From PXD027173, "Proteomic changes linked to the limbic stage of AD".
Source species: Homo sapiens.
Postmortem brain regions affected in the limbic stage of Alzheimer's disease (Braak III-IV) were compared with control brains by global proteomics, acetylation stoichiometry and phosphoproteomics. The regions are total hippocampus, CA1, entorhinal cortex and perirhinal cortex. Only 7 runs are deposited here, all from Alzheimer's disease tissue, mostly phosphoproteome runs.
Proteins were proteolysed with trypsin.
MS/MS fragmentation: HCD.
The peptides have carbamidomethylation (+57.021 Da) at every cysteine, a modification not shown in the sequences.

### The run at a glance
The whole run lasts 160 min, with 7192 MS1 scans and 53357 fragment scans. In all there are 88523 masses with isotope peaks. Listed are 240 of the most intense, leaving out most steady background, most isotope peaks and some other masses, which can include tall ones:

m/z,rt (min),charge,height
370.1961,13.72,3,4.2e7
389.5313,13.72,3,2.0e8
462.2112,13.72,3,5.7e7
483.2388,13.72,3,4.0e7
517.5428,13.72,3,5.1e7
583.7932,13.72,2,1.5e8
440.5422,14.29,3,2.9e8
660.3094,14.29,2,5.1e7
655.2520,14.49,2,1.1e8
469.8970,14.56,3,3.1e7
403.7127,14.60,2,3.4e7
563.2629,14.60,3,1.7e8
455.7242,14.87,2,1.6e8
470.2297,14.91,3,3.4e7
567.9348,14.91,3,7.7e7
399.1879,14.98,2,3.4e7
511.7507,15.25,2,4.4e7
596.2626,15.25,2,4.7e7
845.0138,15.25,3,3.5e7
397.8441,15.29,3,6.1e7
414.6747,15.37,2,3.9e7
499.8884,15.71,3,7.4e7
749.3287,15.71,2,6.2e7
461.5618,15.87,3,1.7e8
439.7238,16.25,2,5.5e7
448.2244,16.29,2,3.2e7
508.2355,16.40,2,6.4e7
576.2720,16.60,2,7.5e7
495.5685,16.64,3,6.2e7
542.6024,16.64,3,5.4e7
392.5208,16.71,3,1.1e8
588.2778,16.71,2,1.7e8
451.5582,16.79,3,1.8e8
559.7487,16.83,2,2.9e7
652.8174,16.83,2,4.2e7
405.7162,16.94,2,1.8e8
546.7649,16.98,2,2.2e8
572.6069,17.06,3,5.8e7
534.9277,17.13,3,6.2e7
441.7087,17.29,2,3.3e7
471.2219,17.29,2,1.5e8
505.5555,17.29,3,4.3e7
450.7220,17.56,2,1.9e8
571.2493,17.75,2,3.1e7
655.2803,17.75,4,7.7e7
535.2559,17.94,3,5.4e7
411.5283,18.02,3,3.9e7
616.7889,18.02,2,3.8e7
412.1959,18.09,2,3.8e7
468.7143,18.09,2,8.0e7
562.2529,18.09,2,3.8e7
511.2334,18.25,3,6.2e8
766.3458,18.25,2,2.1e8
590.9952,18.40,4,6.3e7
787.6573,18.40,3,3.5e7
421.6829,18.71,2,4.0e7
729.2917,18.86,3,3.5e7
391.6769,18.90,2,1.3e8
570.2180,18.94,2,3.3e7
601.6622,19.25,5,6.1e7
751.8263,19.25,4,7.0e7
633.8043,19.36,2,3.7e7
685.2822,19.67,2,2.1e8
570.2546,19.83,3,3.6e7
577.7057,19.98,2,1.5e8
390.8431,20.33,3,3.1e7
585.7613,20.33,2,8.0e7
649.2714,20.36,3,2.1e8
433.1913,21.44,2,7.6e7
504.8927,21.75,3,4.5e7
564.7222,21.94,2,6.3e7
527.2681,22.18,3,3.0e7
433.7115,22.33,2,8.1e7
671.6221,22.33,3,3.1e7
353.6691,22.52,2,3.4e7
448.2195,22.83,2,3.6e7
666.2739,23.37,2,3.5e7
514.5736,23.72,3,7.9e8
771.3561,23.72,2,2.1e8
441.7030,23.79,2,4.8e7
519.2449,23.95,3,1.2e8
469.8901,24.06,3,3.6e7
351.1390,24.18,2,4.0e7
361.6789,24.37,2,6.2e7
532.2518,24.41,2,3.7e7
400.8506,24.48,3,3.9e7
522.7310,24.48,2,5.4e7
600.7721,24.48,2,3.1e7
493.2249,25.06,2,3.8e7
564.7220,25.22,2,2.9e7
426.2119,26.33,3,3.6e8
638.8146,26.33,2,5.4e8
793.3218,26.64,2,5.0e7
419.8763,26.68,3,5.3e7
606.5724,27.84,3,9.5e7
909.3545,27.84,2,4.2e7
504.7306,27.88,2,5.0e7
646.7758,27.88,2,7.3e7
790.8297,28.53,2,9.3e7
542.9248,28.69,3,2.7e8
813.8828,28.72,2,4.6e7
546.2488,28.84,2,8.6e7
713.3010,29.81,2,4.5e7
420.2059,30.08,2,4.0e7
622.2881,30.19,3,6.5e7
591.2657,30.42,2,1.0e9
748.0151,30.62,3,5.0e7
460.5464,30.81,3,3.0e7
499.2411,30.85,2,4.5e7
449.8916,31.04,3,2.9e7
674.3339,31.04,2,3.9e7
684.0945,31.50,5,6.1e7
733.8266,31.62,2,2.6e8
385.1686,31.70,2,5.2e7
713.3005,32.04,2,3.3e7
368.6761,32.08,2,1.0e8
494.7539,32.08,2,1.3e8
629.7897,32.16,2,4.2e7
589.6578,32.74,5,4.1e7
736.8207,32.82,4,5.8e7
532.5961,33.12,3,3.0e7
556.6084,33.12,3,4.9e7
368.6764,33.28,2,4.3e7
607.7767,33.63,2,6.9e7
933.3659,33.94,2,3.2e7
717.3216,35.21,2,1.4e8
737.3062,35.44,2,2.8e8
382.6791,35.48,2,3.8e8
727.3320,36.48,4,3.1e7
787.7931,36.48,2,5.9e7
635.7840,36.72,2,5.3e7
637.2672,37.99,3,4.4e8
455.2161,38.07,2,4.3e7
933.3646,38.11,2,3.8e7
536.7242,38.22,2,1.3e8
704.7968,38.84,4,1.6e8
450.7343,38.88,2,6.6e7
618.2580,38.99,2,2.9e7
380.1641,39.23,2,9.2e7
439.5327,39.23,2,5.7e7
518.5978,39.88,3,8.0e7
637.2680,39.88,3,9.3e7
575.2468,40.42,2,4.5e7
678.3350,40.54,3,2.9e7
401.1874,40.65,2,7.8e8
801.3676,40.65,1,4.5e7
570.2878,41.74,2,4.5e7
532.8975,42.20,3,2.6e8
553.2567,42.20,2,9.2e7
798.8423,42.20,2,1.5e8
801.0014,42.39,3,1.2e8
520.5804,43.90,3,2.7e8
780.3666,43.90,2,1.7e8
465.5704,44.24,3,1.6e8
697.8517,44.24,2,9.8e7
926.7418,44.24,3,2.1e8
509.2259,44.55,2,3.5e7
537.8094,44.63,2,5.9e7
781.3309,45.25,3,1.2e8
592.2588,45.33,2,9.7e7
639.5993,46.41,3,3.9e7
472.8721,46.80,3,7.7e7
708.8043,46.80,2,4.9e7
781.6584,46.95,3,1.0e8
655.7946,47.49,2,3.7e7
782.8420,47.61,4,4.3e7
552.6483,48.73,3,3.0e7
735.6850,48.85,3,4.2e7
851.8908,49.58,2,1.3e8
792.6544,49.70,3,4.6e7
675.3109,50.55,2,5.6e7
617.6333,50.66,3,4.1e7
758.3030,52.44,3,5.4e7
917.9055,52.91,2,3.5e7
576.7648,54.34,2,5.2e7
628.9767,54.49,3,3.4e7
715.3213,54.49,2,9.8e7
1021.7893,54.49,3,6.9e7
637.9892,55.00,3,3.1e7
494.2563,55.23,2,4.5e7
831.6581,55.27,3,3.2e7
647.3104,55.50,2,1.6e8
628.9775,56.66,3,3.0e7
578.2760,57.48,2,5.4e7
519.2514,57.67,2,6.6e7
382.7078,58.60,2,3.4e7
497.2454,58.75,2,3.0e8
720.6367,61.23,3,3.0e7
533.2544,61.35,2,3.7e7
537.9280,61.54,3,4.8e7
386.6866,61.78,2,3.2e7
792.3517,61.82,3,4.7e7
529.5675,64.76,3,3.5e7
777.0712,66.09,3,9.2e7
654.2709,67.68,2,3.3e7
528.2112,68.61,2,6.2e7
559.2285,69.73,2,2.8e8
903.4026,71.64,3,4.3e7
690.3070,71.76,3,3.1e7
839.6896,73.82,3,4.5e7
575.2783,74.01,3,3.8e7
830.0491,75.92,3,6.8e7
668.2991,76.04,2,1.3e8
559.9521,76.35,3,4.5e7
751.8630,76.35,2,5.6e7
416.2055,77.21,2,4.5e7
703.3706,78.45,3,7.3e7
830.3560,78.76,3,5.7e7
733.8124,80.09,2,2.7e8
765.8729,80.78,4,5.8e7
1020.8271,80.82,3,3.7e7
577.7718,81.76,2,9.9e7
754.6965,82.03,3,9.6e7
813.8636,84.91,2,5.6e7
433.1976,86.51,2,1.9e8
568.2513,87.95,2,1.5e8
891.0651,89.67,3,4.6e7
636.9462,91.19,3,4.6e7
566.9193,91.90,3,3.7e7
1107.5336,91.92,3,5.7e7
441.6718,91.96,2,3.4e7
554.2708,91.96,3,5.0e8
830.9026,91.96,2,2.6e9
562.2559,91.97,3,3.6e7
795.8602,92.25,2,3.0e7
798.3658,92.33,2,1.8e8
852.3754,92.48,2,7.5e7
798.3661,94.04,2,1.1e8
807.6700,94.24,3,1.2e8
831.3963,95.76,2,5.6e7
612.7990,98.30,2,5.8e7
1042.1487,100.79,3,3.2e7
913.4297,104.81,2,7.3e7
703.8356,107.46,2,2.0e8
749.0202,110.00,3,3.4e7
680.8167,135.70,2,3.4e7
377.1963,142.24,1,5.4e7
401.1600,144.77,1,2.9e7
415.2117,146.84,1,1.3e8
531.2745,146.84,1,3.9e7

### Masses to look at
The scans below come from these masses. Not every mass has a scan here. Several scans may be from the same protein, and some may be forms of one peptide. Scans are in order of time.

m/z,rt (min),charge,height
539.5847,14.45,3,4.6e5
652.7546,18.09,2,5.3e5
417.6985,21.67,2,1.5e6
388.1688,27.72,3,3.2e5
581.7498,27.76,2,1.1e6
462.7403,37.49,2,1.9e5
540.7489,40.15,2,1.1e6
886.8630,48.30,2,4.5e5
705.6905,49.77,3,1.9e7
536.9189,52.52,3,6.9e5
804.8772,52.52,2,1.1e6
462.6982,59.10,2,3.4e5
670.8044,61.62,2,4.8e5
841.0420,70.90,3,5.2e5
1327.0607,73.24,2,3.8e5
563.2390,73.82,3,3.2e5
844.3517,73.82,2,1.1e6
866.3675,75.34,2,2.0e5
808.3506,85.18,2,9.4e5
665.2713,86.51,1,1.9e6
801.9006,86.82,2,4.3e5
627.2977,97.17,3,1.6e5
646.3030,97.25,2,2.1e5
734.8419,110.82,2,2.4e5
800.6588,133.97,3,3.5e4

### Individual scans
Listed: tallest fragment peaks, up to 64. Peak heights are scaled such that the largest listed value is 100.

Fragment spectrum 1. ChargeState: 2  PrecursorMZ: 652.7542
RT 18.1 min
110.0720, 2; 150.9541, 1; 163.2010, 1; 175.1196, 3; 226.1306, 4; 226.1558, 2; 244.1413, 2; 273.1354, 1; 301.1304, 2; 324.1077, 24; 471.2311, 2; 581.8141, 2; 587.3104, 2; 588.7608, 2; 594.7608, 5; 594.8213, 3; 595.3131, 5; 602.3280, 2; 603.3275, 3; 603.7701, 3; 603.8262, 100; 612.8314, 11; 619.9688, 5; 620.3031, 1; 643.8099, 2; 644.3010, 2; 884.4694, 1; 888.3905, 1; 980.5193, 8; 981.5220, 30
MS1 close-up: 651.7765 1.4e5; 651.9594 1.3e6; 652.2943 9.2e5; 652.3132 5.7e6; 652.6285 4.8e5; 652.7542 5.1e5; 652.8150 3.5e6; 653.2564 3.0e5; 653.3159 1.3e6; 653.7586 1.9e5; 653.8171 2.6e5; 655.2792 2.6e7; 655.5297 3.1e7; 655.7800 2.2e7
Peptide call: HYSQDCSS[Phospho]IK (25%) / HYSQDCS[Phospho]SIK (20%) / HYS[Phospho]QDCSSIK (15%) / something unlisted (40%)
These differ only in where the modification sits.
Protein: Rho GTPase-activating protein 23 (ARHGAP23, Q9P227), if the peptide is right
Fragment matches, assuming the first: p-98^2 at 603.77 | b2 at 301.13 | imm(H) at 110.07 | a2 at 273.14

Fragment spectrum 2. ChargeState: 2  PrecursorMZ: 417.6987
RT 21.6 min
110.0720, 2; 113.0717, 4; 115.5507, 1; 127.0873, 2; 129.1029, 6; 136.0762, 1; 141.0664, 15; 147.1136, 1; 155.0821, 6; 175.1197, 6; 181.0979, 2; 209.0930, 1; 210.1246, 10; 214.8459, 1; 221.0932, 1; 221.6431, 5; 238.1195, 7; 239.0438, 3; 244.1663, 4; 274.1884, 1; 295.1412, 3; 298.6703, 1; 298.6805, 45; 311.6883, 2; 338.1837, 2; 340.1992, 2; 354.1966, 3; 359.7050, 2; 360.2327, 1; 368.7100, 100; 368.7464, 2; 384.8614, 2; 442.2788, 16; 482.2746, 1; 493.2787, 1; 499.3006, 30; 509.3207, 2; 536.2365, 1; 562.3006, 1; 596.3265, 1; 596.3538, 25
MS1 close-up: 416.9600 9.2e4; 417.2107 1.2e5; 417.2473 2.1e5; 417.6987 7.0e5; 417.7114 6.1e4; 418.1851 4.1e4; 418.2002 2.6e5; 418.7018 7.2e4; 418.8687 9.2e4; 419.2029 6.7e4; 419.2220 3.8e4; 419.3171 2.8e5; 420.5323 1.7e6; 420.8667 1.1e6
Peptide call: GT[Phospho]PGPAVR (99%)
Protein: Calpain-5 (CAPN5, O15484)
Fragment matches: p-98^2 at 368.71 | y6^2 at 298.68 | y5 at 499.30 | y6 at 596.35 | y4 at 442.28 | b2-98 at 141.07 | b3-98 at 238.12 | y1 at 175.12 | internal PG at 155.08 | y4^2 at 221.64 | b4-98 at 295.14 | b2 at 239.04 | y7-98^2 at 340.20 | internal PG-28 at 127.09 | y2 at 274.19 | b7-98 at 562.30 | y5-17 at 482.27

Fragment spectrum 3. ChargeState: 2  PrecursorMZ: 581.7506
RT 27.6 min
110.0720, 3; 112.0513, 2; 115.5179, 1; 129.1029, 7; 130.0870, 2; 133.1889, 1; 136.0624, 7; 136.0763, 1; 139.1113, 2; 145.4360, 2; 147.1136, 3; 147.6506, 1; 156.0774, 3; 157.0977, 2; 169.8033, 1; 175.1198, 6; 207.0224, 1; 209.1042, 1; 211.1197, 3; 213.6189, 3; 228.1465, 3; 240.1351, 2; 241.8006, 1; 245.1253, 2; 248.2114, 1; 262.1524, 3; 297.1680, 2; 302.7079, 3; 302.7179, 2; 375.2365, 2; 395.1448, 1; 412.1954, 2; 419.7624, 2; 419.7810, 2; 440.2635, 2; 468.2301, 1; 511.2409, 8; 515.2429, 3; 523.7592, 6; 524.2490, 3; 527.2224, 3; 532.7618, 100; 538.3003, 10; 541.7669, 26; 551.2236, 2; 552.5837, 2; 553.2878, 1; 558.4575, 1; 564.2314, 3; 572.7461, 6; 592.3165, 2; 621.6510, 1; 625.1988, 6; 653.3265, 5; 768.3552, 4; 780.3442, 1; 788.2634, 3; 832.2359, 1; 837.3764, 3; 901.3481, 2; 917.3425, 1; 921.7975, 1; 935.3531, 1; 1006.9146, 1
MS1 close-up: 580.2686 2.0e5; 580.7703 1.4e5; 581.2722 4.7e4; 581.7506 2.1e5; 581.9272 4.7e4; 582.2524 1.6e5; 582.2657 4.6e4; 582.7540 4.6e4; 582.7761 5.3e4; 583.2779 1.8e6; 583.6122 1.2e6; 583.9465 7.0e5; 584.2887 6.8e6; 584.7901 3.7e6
Peptide call: ARS[Phospho]DDYLSR (99%)
Protein: Rho GTPase-activating protein 23 (ARHGAP23, Q9P227)
Fragment matches: p-98^2 at 532.76 | y4 at 538.30 | y1 at 175.12 | p-18^2 at 572.75 | b5 at 625.20 | y5 at 653.33 | y6 at 768.36 | y7-98 at 837.38 | b5-98 at 527.22 | b2 at 228.15 | y2 at 262.15 | b2-17 at 211.12 | b6 at 788.26 | b7 at 901.35 | b4-98 at 412.20 | y3 at 375.24 | y2-17 at 245.13 | b3-98 at 297.17 | b3 at 395.14 | y7 at 935.35 | imm(Y) at 136.08 | y7-18 at 917.34

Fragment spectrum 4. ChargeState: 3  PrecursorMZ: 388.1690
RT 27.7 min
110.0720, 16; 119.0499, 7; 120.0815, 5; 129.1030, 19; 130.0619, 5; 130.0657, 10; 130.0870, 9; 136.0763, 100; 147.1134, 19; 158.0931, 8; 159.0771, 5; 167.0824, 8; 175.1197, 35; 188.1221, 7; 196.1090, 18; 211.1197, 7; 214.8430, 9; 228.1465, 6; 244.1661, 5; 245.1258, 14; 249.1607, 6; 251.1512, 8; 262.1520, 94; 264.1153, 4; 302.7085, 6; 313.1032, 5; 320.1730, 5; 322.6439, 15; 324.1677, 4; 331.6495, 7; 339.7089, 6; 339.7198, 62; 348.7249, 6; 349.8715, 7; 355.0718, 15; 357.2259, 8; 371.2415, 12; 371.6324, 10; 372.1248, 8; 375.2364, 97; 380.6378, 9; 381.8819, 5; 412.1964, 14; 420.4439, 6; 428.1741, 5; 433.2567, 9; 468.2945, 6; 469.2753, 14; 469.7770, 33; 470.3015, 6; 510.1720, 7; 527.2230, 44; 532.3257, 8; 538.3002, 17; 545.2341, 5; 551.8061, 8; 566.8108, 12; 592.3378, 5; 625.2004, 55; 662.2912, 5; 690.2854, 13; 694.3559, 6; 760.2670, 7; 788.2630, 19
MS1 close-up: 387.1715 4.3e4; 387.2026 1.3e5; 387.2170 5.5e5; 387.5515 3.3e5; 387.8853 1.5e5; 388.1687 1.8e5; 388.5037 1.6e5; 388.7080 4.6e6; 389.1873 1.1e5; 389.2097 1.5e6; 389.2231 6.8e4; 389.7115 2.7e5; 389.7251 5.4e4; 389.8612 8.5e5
The same neutral mass as scan 3, in a different charge state and at about the same time. Shared peaks include that scan's b2, b5, b6, y1, y2, y3 and y4.
Peptide call: ARS[Phospho]DDYLSR (99%)
Protein: Rho GTPase-activating protein 23 (ARHGAP23, Q9P227)
Fragment matches: imm(Y) at 136.08 | y3 at 375.24 | y2 at 262.15 | b5 at 625.20 | b5-98 at 527.22 | y1 at 175.12 | b6 at 788.26 | y4 at 538.30 | y2-17 at 245.13 | b4-98 at 412.20 | b6-98 at 690.29 | y1-17 at 158.09 | y3-18 at 357.23 | a6 at 760.27 | b2-17 at 211.12 | y3^2 at 188.12 | b4 at 510.17 | b2 at 228.15 | b5^2 at 313.10 | b5-98^2 at 264.12

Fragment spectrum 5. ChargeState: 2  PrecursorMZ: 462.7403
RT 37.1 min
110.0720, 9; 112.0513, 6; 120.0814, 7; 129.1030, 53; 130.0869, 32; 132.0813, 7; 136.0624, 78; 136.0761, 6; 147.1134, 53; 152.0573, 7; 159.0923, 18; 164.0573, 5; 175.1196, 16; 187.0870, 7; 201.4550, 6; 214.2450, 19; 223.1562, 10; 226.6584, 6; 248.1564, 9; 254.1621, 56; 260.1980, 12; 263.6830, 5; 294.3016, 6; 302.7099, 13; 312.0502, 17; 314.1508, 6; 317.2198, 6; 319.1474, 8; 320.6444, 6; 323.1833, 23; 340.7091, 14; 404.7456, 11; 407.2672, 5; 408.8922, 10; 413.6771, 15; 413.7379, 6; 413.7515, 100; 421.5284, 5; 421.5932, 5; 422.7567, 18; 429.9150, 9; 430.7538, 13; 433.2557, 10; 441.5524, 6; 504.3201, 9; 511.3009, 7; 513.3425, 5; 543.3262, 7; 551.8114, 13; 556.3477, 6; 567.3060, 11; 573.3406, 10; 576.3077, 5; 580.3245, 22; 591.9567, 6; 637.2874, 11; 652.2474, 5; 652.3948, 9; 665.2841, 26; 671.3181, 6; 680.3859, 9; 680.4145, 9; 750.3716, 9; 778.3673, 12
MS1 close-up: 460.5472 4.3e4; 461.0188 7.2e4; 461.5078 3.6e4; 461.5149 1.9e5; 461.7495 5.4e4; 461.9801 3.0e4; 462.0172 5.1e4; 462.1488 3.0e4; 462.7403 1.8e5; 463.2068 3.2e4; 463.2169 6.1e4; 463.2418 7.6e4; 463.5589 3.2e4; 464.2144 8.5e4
Peptide call: RPS[Phospho]PFLK (99%)
Protein: Rho GTPase-activating protein 39 (ARHGAP39, Q9C0H5)
Fragment matches: p-98^2 at 413.75 | b2 at 254.16 | y1 at 147.11 | y1-18 at 129.10 | y1-17 at 130.09 | b5 at 665.28 | b3-98 at 323.18 | b6 at 778.37 | y2 at 260.20 | b5-98 at 567.31 | a5 at 637.29 | y5-98 at 573.34 | b6-98 at 680.39 | y4 at 504.32 | a6 at 750.37 | imm(F) at 120.08 | y5 at 671.32 | y3 at 407.27

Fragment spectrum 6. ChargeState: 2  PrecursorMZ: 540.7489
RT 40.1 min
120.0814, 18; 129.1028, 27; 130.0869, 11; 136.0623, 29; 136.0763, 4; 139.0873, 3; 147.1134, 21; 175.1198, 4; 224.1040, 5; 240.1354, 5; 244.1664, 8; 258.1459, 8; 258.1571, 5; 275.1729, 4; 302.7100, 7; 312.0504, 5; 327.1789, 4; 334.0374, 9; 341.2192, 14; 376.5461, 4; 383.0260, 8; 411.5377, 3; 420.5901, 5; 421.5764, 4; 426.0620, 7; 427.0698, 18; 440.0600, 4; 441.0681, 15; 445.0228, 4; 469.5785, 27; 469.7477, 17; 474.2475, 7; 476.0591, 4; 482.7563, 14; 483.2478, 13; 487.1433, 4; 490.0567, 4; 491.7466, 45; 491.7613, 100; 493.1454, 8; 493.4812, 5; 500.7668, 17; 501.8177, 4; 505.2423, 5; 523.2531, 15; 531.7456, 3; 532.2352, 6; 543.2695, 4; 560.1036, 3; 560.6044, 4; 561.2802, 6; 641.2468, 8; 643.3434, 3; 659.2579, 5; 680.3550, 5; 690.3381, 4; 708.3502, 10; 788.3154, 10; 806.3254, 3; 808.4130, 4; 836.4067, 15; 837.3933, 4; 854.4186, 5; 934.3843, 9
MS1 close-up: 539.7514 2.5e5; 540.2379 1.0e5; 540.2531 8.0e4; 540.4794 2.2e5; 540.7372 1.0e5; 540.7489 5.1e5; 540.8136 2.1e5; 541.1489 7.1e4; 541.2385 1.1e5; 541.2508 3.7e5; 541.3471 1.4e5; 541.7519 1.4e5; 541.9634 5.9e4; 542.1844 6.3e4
Peptide call: RTS[Phospho]FSFQK (95%)
Protein: Target of rapamycin complex 2 subunit MAPKAP1 (MAPKAP1, Q9BPZ7)
Fragment matches: p-98^2 at 491.76 | y1-18 at 129.10 | y1 at 147.11 | imm(F) at 120.08 | b7-98 at 836.41 | y1-17 at 130.09 | b6-18 at 788.32 | b6-98 at 708.35 | b7 at 934.38 | b5-18 at 641.25 | y2-17 at 258.15 | b4-98 at 474.25 | p-17^2 at 532.24 | b5-98 at 561.28 | b5 at 659.26 | b2 at 258.16 | y2 at 275.17 | b3-98 at 327.18 | b6 at 806.33 | p-18^2 at 531.75

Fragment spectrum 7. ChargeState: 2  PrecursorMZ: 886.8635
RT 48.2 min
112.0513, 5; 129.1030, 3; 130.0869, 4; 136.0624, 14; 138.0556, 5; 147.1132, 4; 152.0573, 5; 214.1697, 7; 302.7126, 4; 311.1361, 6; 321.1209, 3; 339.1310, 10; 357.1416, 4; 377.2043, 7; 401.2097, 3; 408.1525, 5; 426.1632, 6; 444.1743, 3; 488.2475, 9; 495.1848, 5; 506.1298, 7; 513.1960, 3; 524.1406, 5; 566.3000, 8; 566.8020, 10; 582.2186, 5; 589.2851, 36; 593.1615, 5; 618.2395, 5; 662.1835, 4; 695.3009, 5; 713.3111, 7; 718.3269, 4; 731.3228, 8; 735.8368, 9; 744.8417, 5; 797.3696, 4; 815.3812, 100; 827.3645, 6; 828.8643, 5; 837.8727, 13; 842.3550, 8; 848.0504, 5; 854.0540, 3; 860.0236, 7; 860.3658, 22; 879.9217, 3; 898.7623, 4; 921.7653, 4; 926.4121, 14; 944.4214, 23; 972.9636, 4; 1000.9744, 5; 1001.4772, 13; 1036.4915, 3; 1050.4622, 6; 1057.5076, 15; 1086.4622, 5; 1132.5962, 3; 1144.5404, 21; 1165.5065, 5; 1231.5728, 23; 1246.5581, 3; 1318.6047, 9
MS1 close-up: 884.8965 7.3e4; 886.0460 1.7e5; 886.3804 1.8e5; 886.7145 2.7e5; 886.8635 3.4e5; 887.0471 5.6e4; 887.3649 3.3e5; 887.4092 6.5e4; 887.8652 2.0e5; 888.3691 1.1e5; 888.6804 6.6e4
Peptide call: EGS[Phospho]TSSSLEPEPDTEK (70%) / EGST[Phospho]SSSLEPEPDTEK (30%)
These differ only in where the modification sits.
Protein: Rho GTPase-activating protein 39 (ARHGAP39, Q9C0H5)
Fragment matches, assuming the first: y7 at 815.38 | y5 at 589.29 | y11 at 1231.57 | y8 at 944.42 | b9-98 at 860.37 | y10 at 1144.54 | y9 at 1057.51 | y8-18 at 926.41 | p-98^2 at 837.87 | y12 at 1318.60 | b8-98 at 731.32 | y3 at 377.20 | b7-98 at 618.24 | b5-18 at 524.14 | b11-98 at 1086.46 | y14-98^2 at 744.84 | y7-18 at 797.37 | b4-98 at 357.14 | y1 at 147.11 | y1-17 at 130.09 | y6 at 718.33 | b5-98 at 444.17 | y1-18 at 129.10

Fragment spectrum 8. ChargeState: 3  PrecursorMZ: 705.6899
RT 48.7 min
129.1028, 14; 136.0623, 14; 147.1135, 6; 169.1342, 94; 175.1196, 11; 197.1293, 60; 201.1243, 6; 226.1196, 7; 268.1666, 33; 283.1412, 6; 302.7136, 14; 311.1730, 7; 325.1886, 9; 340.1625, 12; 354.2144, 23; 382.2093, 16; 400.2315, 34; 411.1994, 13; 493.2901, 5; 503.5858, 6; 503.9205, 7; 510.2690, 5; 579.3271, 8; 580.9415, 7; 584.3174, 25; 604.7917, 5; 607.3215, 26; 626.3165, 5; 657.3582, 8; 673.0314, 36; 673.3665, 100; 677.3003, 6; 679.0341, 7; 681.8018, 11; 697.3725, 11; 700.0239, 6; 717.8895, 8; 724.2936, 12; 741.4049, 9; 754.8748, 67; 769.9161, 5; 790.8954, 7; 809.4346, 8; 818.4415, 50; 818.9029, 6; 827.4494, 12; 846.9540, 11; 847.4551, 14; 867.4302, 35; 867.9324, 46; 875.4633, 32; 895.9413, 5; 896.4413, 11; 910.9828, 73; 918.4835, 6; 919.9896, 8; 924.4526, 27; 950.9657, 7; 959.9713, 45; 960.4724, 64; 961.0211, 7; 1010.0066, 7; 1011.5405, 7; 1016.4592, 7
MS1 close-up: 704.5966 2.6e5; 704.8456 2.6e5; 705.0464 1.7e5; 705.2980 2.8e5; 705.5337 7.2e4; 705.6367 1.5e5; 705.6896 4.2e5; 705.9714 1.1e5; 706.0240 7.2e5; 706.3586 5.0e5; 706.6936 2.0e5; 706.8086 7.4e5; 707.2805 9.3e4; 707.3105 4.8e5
Peptide call: no confident match

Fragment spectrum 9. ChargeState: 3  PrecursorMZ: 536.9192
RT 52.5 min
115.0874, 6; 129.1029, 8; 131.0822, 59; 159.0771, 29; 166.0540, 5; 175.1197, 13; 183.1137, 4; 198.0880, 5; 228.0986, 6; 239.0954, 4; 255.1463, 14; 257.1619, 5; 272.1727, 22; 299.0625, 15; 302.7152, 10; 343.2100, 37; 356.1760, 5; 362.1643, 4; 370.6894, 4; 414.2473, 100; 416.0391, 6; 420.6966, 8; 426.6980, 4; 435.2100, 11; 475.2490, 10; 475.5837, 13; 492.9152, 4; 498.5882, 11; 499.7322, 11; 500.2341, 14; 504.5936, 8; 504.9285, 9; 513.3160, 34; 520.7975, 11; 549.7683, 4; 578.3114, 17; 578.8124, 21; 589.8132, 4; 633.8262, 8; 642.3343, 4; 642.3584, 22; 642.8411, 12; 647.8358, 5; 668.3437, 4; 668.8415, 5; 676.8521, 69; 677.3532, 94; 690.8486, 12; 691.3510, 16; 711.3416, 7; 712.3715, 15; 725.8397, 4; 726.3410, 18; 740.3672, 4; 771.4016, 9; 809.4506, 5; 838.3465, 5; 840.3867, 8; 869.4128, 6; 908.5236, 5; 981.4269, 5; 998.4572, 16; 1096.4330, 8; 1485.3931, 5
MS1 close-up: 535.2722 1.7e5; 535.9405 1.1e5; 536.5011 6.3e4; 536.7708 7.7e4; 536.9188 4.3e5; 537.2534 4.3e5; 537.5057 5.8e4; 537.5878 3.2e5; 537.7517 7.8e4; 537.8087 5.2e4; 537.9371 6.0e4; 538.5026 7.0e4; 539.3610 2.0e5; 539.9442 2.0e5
Peptide call: SAS[Phospho]QDRLEEVAAPR (99%)
Protein: Rho GTPase-activating protein 23 (ARHGAP23, Q9P227)
Fragment matches: y4 at 414.25 | y12-98^2+i at 677.35 | y12-98^2 at 676.85 | a2 at 131.08 | y3 at 343.21 | y5 at 513.32 | b2 at 159.08 | y6 at 642.36 | y2 at 272.17 | y10^2+i at 578.81 | y10^2 at 578.31 | b9-98 at 998.46 | y13-98^2 at 712.37 | y2-17 at 255.15 | b9-98^2+i at 500.23 | y1 at 175.12 | b9-98^2 at 499.73 | b8-98^2 at 435.21 | y9^2 at 520.80 | y7 at 771.40 | b9 at 1096.43 | y11-17^2 at 633.83 | b8-98 at 869.41 | b3-98 at 228.10 | b7 at 838.35 | y5^2 at 257.16 | b7-98^2 at 370.69 | y11^2 at 642.33 | b7-98 at 740.37 | y12^2 at 725.84

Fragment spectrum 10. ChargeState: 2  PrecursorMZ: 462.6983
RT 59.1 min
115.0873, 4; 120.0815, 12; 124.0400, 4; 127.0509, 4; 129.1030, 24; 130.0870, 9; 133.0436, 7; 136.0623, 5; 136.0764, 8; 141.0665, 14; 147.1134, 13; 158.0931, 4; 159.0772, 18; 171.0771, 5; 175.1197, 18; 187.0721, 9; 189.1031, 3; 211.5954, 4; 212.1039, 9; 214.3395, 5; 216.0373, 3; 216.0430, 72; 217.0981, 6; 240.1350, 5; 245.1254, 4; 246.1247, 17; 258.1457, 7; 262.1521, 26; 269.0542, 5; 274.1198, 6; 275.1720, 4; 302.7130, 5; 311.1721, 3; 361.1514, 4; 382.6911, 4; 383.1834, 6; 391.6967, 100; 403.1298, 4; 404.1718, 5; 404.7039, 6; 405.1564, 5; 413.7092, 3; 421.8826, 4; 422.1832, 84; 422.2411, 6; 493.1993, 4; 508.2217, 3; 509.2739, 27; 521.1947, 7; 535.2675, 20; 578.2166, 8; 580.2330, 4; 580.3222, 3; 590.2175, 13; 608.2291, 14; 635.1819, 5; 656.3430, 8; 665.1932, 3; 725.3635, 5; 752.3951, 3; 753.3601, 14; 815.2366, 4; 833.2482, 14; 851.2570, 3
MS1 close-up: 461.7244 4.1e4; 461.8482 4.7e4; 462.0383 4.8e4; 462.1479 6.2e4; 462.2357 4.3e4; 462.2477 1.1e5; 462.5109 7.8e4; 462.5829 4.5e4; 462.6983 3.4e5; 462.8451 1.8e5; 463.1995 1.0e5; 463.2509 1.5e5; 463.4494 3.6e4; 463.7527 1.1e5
Peptide call: TS[Phospho]FSFQK (70%) / T[Phospho]SFSFQK (15%)
These differ only in where the modification sits.
Protein: Target of rapamycin complex 2 subunit MAPKAP1 (MAPKAP1, Q9BPZ7)
Fragment matches, assuming the first: y4 at 509.27 | y1-18 at 129.10 | y1 at 147.11 | imm(F) at 120.08 | y1-17 at 130.09 | y5 at 656.34 | y2-17 at 258.15 | y3 at 422.24 | b2-98 at 171.08 | b2 at 269.05 | y6-98 at 725.36 | y2 at 275.17 | p-98^2 at 413.71

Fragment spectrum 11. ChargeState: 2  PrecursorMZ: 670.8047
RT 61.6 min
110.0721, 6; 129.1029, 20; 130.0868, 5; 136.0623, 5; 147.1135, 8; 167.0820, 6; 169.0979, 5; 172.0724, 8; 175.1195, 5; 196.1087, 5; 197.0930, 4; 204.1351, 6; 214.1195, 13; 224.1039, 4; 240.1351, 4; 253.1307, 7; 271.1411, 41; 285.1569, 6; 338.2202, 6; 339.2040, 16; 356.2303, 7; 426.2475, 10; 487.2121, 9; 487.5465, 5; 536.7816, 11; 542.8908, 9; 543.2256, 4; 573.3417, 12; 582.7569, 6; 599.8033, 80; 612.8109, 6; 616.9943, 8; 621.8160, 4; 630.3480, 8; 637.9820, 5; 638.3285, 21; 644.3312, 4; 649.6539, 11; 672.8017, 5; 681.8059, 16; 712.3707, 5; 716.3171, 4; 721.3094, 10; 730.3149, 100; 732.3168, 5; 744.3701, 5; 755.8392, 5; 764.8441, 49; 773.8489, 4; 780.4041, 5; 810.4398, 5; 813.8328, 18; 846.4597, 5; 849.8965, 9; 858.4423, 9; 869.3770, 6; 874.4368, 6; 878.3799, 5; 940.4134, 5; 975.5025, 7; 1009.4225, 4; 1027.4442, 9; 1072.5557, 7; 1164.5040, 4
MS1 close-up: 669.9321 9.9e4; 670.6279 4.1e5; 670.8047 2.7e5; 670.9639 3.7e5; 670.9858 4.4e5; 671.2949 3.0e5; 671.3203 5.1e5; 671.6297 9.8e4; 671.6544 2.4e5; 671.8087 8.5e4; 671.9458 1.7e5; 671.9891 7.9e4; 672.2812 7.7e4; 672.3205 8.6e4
Peptide call: TS[Phospho]PENETELIK (65%) / T[Phospho]SPENETELIK (25%)
These differ only in where the modification sits.
Protein: Phospholipid-transporting ATPase IF (ATP11B, Q9Y2G3)
Fragment matches, assuming the first: y1-18 at 129.10 | y9^2 at 536.78 | y1 at 147.11 | y8 at 975.50 | y9 at 1072.56 | y7 at 846.46 | y1-17 at 130.09 | p-98^2 at 621.82

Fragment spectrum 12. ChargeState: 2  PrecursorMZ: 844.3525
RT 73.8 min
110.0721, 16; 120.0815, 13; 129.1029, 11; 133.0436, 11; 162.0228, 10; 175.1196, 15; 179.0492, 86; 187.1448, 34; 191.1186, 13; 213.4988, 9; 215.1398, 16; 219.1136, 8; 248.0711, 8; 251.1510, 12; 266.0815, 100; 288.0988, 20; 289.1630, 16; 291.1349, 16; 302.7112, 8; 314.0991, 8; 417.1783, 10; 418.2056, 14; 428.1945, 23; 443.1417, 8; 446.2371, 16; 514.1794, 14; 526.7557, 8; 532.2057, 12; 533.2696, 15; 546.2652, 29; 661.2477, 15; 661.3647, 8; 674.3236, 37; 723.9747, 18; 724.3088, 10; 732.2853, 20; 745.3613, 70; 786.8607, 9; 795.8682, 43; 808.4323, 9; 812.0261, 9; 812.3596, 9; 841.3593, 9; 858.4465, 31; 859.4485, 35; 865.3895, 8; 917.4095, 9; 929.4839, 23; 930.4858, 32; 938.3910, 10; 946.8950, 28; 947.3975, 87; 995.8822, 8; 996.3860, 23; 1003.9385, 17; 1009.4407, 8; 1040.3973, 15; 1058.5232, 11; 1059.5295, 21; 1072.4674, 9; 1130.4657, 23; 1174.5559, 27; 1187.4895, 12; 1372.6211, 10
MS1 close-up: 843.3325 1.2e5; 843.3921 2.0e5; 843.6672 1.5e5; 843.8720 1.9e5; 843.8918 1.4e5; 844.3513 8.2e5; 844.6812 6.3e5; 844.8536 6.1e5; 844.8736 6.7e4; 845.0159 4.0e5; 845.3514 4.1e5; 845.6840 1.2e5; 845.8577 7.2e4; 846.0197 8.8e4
Peptide call: AFS[Phospho]EDEALAQQENR (99%)
Protein: Rho GTPase-activating protein 39 (ARHGAP39, Q9C0H5)
Fragment matches: y6 at 745.36 | y5 at 674.32 | y7 at 858.45 | y4 at 546.27 | y8 at 929.48 | b7-98 at 732.29 | y2 at 289.16 | y1 at 175.12 | b6-98 at 661.25 | y3 at 418.21 | imm(F) at 120.08 | a2 at 191.12 | b5-98 at 532.21 | y9 at 1058.52 | b4-98 at 417.18 | b2 at 219.11

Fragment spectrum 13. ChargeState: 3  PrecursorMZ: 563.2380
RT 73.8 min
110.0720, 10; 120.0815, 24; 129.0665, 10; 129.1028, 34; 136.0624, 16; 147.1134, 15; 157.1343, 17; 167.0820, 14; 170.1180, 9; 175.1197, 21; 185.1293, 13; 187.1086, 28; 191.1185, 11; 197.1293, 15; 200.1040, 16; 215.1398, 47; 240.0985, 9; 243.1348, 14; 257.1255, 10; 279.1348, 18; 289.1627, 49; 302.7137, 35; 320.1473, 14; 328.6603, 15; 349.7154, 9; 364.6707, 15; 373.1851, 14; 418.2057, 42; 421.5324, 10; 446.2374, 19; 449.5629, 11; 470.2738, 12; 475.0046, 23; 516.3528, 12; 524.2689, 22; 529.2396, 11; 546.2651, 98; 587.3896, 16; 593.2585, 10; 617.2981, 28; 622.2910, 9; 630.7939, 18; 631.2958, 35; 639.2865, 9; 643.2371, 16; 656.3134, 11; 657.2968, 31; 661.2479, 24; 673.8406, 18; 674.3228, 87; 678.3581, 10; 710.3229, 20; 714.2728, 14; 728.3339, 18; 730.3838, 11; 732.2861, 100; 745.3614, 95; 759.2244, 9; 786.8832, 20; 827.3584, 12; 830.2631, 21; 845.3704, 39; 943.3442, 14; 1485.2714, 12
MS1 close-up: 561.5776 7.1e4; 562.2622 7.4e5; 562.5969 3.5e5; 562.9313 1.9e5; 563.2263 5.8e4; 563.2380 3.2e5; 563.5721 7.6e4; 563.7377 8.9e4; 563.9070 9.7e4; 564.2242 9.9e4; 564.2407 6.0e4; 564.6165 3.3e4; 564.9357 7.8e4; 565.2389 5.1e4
Same neutral mass as scan 12, at another charge and at about the same time. The peaks in common include scan 12's y1, y2, y3, y4, y5 and y6.
Peptide call: AFS[Phospho]EDEALAQQENR (99%)
Protein: Rho GTPase-activating protein 39 (ARHGAP39, Q9C0H5)
Fragment matches: b7-98 at 732.29 | y4 at 546.27 | y6 at 745.36 | y5 at 674.32 | y2 at 289.16 | y3 at 418.21 | b8-98 at 845.37 | y5-17 at 657.30 | b6-98 at 661.25 | imm(F) at 120.08 | b7 at 830.26 | y1 at 175.12 | y6-17 at 728.33 | internal AL-28 at 157.13 | internal AQ at 200.10 | y6-17^2 at 364.67 | y5-18^2 at 328.66 | y6^2 at 373.19 | b8 at 943.34 | internal AL at 185.13 | y4-17 at 529.24 | y5-18 at 656.31 | a2 at 191.12 | internal QQ at 257.13 | b6 at 759.22

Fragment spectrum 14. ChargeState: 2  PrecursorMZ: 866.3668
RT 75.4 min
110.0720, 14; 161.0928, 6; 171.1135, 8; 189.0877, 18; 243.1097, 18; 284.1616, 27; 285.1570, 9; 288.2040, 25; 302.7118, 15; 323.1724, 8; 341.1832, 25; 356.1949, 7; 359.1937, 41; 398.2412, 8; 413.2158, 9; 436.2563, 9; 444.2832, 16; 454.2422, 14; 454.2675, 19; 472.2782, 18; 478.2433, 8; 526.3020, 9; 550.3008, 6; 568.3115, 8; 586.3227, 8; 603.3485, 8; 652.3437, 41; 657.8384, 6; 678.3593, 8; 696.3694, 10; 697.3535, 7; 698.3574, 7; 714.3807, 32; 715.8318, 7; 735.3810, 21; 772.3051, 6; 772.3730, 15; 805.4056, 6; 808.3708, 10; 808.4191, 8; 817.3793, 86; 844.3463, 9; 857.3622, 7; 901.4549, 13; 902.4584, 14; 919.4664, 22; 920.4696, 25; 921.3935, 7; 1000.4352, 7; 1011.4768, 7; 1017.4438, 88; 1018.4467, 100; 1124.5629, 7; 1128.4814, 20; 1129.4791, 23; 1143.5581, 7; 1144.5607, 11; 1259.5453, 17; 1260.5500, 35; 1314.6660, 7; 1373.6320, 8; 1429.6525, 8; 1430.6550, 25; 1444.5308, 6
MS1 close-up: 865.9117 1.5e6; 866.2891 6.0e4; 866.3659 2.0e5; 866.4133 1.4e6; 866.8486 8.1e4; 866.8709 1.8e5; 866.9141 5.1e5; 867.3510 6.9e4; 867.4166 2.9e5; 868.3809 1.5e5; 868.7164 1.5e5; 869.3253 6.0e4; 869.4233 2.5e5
Peptide call: HS[Phospho]TSDLSDATFSDIR (35%) / HSTS[Phospho]DLSDATFSDIR (20%) / something unlisted (45%)
These differ only in where the modification sits.
Protein: Rho GTPase-activating protein 23 (ARHGAP23, Q9P227), if the peptide is right
Fragment matches, assuming the first: p-98^2 at 817.38 | y2 at 288.20 | imm(H) at 110.07 | y9 at 1011.48 | y10 at 1124.56 | p-18^2 at 857.36 | b13 at 1444.53

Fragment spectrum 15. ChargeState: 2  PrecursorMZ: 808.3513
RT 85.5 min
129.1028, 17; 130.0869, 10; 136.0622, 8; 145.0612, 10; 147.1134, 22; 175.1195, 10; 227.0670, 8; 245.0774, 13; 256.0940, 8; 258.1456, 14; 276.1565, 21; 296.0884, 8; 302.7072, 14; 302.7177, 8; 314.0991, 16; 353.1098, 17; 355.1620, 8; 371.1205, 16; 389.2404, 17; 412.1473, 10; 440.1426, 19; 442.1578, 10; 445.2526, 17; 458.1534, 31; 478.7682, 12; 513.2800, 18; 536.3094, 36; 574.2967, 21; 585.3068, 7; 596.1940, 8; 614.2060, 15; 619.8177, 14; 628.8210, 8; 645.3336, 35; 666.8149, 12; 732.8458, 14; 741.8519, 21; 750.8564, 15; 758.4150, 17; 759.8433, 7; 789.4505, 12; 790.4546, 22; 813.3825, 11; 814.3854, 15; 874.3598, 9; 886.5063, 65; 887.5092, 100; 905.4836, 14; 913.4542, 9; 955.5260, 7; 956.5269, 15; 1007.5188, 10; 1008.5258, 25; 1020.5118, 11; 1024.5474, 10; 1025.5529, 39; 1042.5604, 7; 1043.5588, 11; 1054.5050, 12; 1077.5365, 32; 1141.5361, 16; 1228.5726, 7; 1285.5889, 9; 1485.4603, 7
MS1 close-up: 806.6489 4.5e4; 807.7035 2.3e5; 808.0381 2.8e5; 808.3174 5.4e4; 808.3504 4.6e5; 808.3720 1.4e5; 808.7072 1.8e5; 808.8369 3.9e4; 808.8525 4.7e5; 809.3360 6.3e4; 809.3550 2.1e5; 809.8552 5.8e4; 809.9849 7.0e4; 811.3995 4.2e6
Peptide call: EDSGSSS[Phospho]PPGVFLEK (85%) / EDSGSS[Phospho]SPPGVFLEK (5%)
These differ only in where the modification sits.
Protein: Rho GTPase-activating protein 39 (ARHGAP39, Q9C0H5)
Fragment matches, assuming the first: y8 at 886.51 | y4 at 536.31 | b5-18 at 458.15 | y1 at 147.11 | y2 at 276.16 | y3 at 389.24 | y1-18 at 129.10 | b4-18 at 371.12 | b3-18 at 314.10 | y2-18 at 258.15 | b2 at 245.08 | y7 at 789.45 | y1-17 at 130.09 | b2-18 at 227.07 | y9-98 at 955.53 | y10-98 at 1042.56

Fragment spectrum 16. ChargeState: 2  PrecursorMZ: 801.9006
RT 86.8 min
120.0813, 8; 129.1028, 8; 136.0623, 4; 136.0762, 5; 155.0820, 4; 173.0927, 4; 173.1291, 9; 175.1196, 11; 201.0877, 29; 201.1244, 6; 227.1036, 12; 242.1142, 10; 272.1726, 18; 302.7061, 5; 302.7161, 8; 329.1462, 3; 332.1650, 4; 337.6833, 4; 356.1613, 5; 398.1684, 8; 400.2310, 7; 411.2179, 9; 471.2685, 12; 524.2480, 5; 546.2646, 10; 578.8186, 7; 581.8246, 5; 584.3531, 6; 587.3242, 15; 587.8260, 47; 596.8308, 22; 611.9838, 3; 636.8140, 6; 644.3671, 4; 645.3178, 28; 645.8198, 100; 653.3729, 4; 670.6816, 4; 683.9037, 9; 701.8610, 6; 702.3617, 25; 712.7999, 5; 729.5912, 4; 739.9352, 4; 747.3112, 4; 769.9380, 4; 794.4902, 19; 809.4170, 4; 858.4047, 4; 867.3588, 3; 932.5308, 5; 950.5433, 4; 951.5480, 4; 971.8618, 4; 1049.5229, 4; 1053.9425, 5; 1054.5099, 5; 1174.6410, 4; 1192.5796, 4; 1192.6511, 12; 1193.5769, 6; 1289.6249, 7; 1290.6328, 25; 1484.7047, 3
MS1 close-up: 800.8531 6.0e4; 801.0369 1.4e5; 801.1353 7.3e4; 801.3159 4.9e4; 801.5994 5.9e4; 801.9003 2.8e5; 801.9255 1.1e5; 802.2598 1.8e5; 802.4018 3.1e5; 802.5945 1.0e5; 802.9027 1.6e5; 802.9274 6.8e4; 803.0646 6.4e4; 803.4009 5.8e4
Peptide call: AELPGSSS[Phospho]PLLAQPR (60%) / AELPGSS[Phospho]SPLLAQPR (25%) / AELPGS[Phospho]SSPLLAQPR (10%)
These differ only in where the modification sits.
Protein: Rho GTPase-activating protein 39 (ARHGAP39, Q9C0H5)
Fragment matches, assuming the first: b2 at 201.09 | y12^2 at 645.32 | y7 at 794.49 | y2 at 272.17 | y4 at 471.27 | y1 at 175.12 | internal PGS at 242.11 | y3 at 400.23 | y12 at 1289.62 | y5 at 584.35 | y13^2 at 701.86 | a2 at 173.09 | y11 at 1192.58 | y9-98+i at 951.55 | y9-98 at 950.54 | internal PGSS at 329.15

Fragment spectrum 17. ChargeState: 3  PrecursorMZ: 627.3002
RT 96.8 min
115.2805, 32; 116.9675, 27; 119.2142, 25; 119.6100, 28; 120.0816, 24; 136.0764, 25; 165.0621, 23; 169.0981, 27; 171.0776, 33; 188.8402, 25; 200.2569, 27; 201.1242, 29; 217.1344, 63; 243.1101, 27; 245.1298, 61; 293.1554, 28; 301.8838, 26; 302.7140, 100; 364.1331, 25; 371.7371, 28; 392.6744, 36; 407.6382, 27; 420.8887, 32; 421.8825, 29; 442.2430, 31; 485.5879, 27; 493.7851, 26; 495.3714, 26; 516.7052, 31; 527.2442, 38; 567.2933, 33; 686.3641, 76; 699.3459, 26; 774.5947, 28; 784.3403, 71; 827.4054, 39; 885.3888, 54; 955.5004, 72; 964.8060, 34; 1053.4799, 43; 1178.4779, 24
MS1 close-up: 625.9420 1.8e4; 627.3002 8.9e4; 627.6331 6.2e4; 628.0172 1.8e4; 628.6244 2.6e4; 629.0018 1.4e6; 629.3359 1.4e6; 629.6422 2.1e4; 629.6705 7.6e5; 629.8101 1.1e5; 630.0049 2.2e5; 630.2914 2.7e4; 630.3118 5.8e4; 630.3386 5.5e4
Peptide call: PFPGSVNQPATPFS[Phospho]PTR (60%) / PFPGSVNQPATPFSPT[Phospho]R (30%)
These differ only in where the modification sits.
Protein: Synaptopodin-2 (SYNPO2, Q9UMS6)
Fragment matches, assuming the first: y6-98 at 686.36 | y9-98 at 955.50 | y6 at 784.34 | a2 at 217.13 | b2 at 245.13 | y7 at 885.39 | y9 at 1053.48 | b8 at 827.41 | y9^2 at 527.24 | y6^2 at 392.67 | b6-18 at 567.29 | y4-98 at 442.24 | internal PA at 169.10 | internal NQ at 243.11 | b7 at 699.35 | imm(F) at 120.08

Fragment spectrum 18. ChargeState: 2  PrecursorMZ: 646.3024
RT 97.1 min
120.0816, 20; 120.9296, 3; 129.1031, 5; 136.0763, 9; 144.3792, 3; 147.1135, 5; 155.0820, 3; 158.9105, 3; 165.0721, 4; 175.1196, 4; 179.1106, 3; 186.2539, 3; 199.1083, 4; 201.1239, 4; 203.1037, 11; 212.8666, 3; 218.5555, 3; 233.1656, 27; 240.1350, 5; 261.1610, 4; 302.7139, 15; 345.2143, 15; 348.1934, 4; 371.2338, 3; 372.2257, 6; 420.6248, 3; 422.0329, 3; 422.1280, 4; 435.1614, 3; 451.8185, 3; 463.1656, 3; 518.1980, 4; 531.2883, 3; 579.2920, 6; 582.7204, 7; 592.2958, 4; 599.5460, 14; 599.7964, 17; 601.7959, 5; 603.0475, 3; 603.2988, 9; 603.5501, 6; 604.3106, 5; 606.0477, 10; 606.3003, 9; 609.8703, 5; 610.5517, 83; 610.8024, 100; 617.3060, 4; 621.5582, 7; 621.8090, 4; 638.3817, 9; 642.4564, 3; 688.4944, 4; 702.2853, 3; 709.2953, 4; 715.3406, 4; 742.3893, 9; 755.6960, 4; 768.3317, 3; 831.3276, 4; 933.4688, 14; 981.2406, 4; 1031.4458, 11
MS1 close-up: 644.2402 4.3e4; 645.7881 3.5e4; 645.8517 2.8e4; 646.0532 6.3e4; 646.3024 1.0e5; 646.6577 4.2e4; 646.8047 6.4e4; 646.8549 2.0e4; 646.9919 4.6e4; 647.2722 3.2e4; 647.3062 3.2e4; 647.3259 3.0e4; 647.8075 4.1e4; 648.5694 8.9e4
Peptide call: FLSLEYS[Phospho]PAGK (99%)
Protein: Rho GTPase-activating protein 39 (ARHGAP39, Q9C0H5)
Fragment matches: a2 at 233.17 | imm(F) at 120.08 | y9-98 at 933.47 | y9 at 1031.45 | imm(Y) at 136.08 | y4 at 372.23 | y6-98 at 604.31 | y1-18 at 129.10 | y1 at 147.11 | b2 at 261.16 | y7 at 831.33 | b3 at 348.19 | y6 at 702.29

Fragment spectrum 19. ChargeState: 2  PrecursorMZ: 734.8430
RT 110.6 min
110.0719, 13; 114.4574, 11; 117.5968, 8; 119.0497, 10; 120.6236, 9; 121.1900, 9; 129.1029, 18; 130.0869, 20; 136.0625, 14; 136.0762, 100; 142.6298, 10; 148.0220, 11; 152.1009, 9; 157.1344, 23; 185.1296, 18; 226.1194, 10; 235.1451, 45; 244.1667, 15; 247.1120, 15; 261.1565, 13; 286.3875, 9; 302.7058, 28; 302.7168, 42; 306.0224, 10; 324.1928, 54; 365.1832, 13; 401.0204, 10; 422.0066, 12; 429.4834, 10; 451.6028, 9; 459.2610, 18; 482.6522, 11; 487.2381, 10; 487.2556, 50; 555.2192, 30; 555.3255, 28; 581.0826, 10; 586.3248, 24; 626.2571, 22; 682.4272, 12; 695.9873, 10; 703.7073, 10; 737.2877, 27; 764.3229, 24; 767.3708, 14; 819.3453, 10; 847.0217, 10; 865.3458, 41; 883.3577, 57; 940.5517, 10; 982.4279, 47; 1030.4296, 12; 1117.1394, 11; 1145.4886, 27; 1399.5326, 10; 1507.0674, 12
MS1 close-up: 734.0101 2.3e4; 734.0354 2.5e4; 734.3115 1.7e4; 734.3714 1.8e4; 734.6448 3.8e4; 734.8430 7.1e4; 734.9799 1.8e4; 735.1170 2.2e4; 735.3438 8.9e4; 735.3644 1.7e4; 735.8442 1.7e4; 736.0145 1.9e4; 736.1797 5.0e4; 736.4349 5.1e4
Peptide call: [Gln->pyro-Glu]-QLVYVEQAGSS[Phospho]PK (75%) / [Gln->pyro-Glu]-QLVYVEQAGS[Phospho]SPK (20%)
These differ only in where the modification sits.
Protein: Rho GTPase-activating protein 39 (ARHGAP39, Q9C0H5)
Fragment matches, assuming the first: imm(Y) at 136.08 | y8 at 883.36 | b3 at 324.19 | b4 at 487.26 | y9 at 982.43 | y8-18 at 865.35 | y5 at 555.22 | y7-17 at 737.29 | y10 at 1145.49 | b5 at 586.32 | y6 at 626.26 | y1-17 at 130.09 | a4 at 459.26 | y1-18 at 129.10 | y2 at 244.17

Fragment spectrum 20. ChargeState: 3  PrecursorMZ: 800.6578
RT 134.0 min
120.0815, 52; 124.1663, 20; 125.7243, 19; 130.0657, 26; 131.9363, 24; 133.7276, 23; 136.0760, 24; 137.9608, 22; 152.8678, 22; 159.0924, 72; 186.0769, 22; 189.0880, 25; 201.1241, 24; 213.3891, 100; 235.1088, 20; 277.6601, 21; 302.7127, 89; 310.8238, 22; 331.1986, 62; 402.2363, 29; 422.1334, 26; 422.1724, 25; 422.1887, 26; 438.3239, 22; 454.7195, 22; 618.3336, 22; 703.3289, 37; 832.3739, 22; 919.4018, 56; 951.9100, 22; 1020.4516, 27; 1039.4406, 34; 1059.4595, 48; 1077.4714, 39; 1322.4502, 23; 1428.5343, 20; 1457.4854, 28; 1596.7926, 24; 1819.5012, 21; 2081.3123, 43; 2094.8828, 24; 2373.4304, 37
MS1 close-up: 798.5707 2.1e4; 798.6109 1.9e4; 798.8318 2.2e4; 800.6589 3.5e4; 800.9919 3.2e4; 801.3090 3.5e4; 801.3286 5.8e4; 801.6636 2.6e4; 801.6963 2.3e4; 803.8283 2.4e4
Peptide call: SFFTDGS[Phospho]LDSWGTSEDADAPSK (40%) / SFFTDGSLDS[Phospho]WGTSEDADAPSK (25%) / SFFT[Phospho]DGSLDSWGTSEDADAPSK (20%) / something unlisted (15%)
These differ only in where the modification sits.
Protein: Rho GTPase-activating protein 23 (ARHGAP23, Q9P227)
Fragment matches, assuming the first: imm(W) at 159.09 | y3 at 331.20 | y9 at 919.40 | imm(F) at 120.08 | y11-18 at 1059.46 | y11 at 1077.47 | y7 at 703.33 | b10-98 at 1039.44 | y4 at 402.24 | y10 at 1020.45 | y8 at 832.37 | b2 at 235.11

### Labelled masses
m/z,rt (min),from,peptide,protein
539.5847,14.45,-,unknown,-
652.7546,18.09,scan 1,HYSQDCSS[Phospho]IK (only a guess),"ARHGAP23, if the peptide is right"
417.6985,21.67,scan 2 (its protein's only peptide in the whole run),GT[Phospho]PGPAVR,CAPN5 (rests on one peptide)
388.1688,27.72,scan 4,ARS[Phospho]DDYLSR,ARHGAP23
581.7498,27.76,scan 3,ARS[Phospho]DDYLSR,ARHGAP23
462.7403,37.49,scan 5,RPS[Phospho]PFLK,ARHGAP39
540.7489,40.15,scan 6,RTS[Phospho]FSFQK,MAPKAP1
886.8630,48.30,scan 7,EGS[Phospho]TSSSLEPEPDTEK (site uncertain),ARHGAP39
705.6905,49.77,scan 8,unknown,-
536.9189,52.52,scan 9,SAS[Phospho]QDRLEEVAAPR,ARHGAP23
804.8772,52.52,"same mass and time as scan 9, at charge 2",SAS[Phospho]QDRLEEVAAPR,ARHGAP23
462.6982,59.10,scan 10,TS[Phospho]FSFQK (site uncertain),MAPKAP1
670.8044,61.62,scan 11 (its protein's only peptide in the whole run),TS[Phospho]PENETELIK (site uncertain),ATP11B (rests on one peptide)
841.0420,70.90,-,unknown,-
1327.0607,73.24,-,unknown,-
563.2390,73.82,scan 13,AFS[Phospho]EDEALAQQENR,ARHGAP39
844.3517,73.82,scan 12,AFS[Phospho]EDEALAQQENR,ARHGAP39
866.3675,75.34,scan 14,HS[Phospho]TSDLSDATFSDIR (only a guess),"ARHGAP23, if the peptide is right"
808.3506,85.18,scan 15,EDSGSSS[Phospho]PPGVFLEK (site uncertain),ARHGAP39
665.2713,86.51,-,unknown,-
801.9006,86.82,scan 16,AELPGSSS[Phospho]PLLAQPR (site uncertain),ARHGAP39
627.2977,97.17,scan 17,PFPGSVNQPATPFS[Phospho]PTR (site uncertain),SYNPO2
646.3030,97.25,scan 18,FLSLEYS[Phospho]PAGK,ARHGAP39
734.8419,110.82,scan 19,[Gln->pyro-Glu]-QLVYVEQAGSS[Phospho]PK (site uncertain),ARHGAP39
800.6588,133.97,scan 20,SFFTDGS[Phospho]LDSWGTSEDADAPSK (site uncertain),ARHGAP23

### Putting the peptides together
- Scans 3, 4, 9 and 20: 3 peptides of Rho GTPase-activating protein 23 (ARHGAP23, Q9P227). These scans cover residues 314-327, 349-357 and 653-674 of its 1491 residues. Scans 1 and 14 may belong here too.
- Scans 5, 7, 12, 13, 15, 16, 18 and 19: 7 peptides of Rho GTPase-activating protein 39 (ARHGAP39, Q9C0H5). These scans cover residues 133-148, 167-181, 271-277, 279-293, 382-392, 397-409 and 602-615 of its 1083 residues.
- Scans 6 and 10: 2 peptides of Target of rapamycin complex 2 subunit MAPKAP1 (MAPKAP1, Q9BPZ7). These scans cover residues 508-515 of its 522 residues.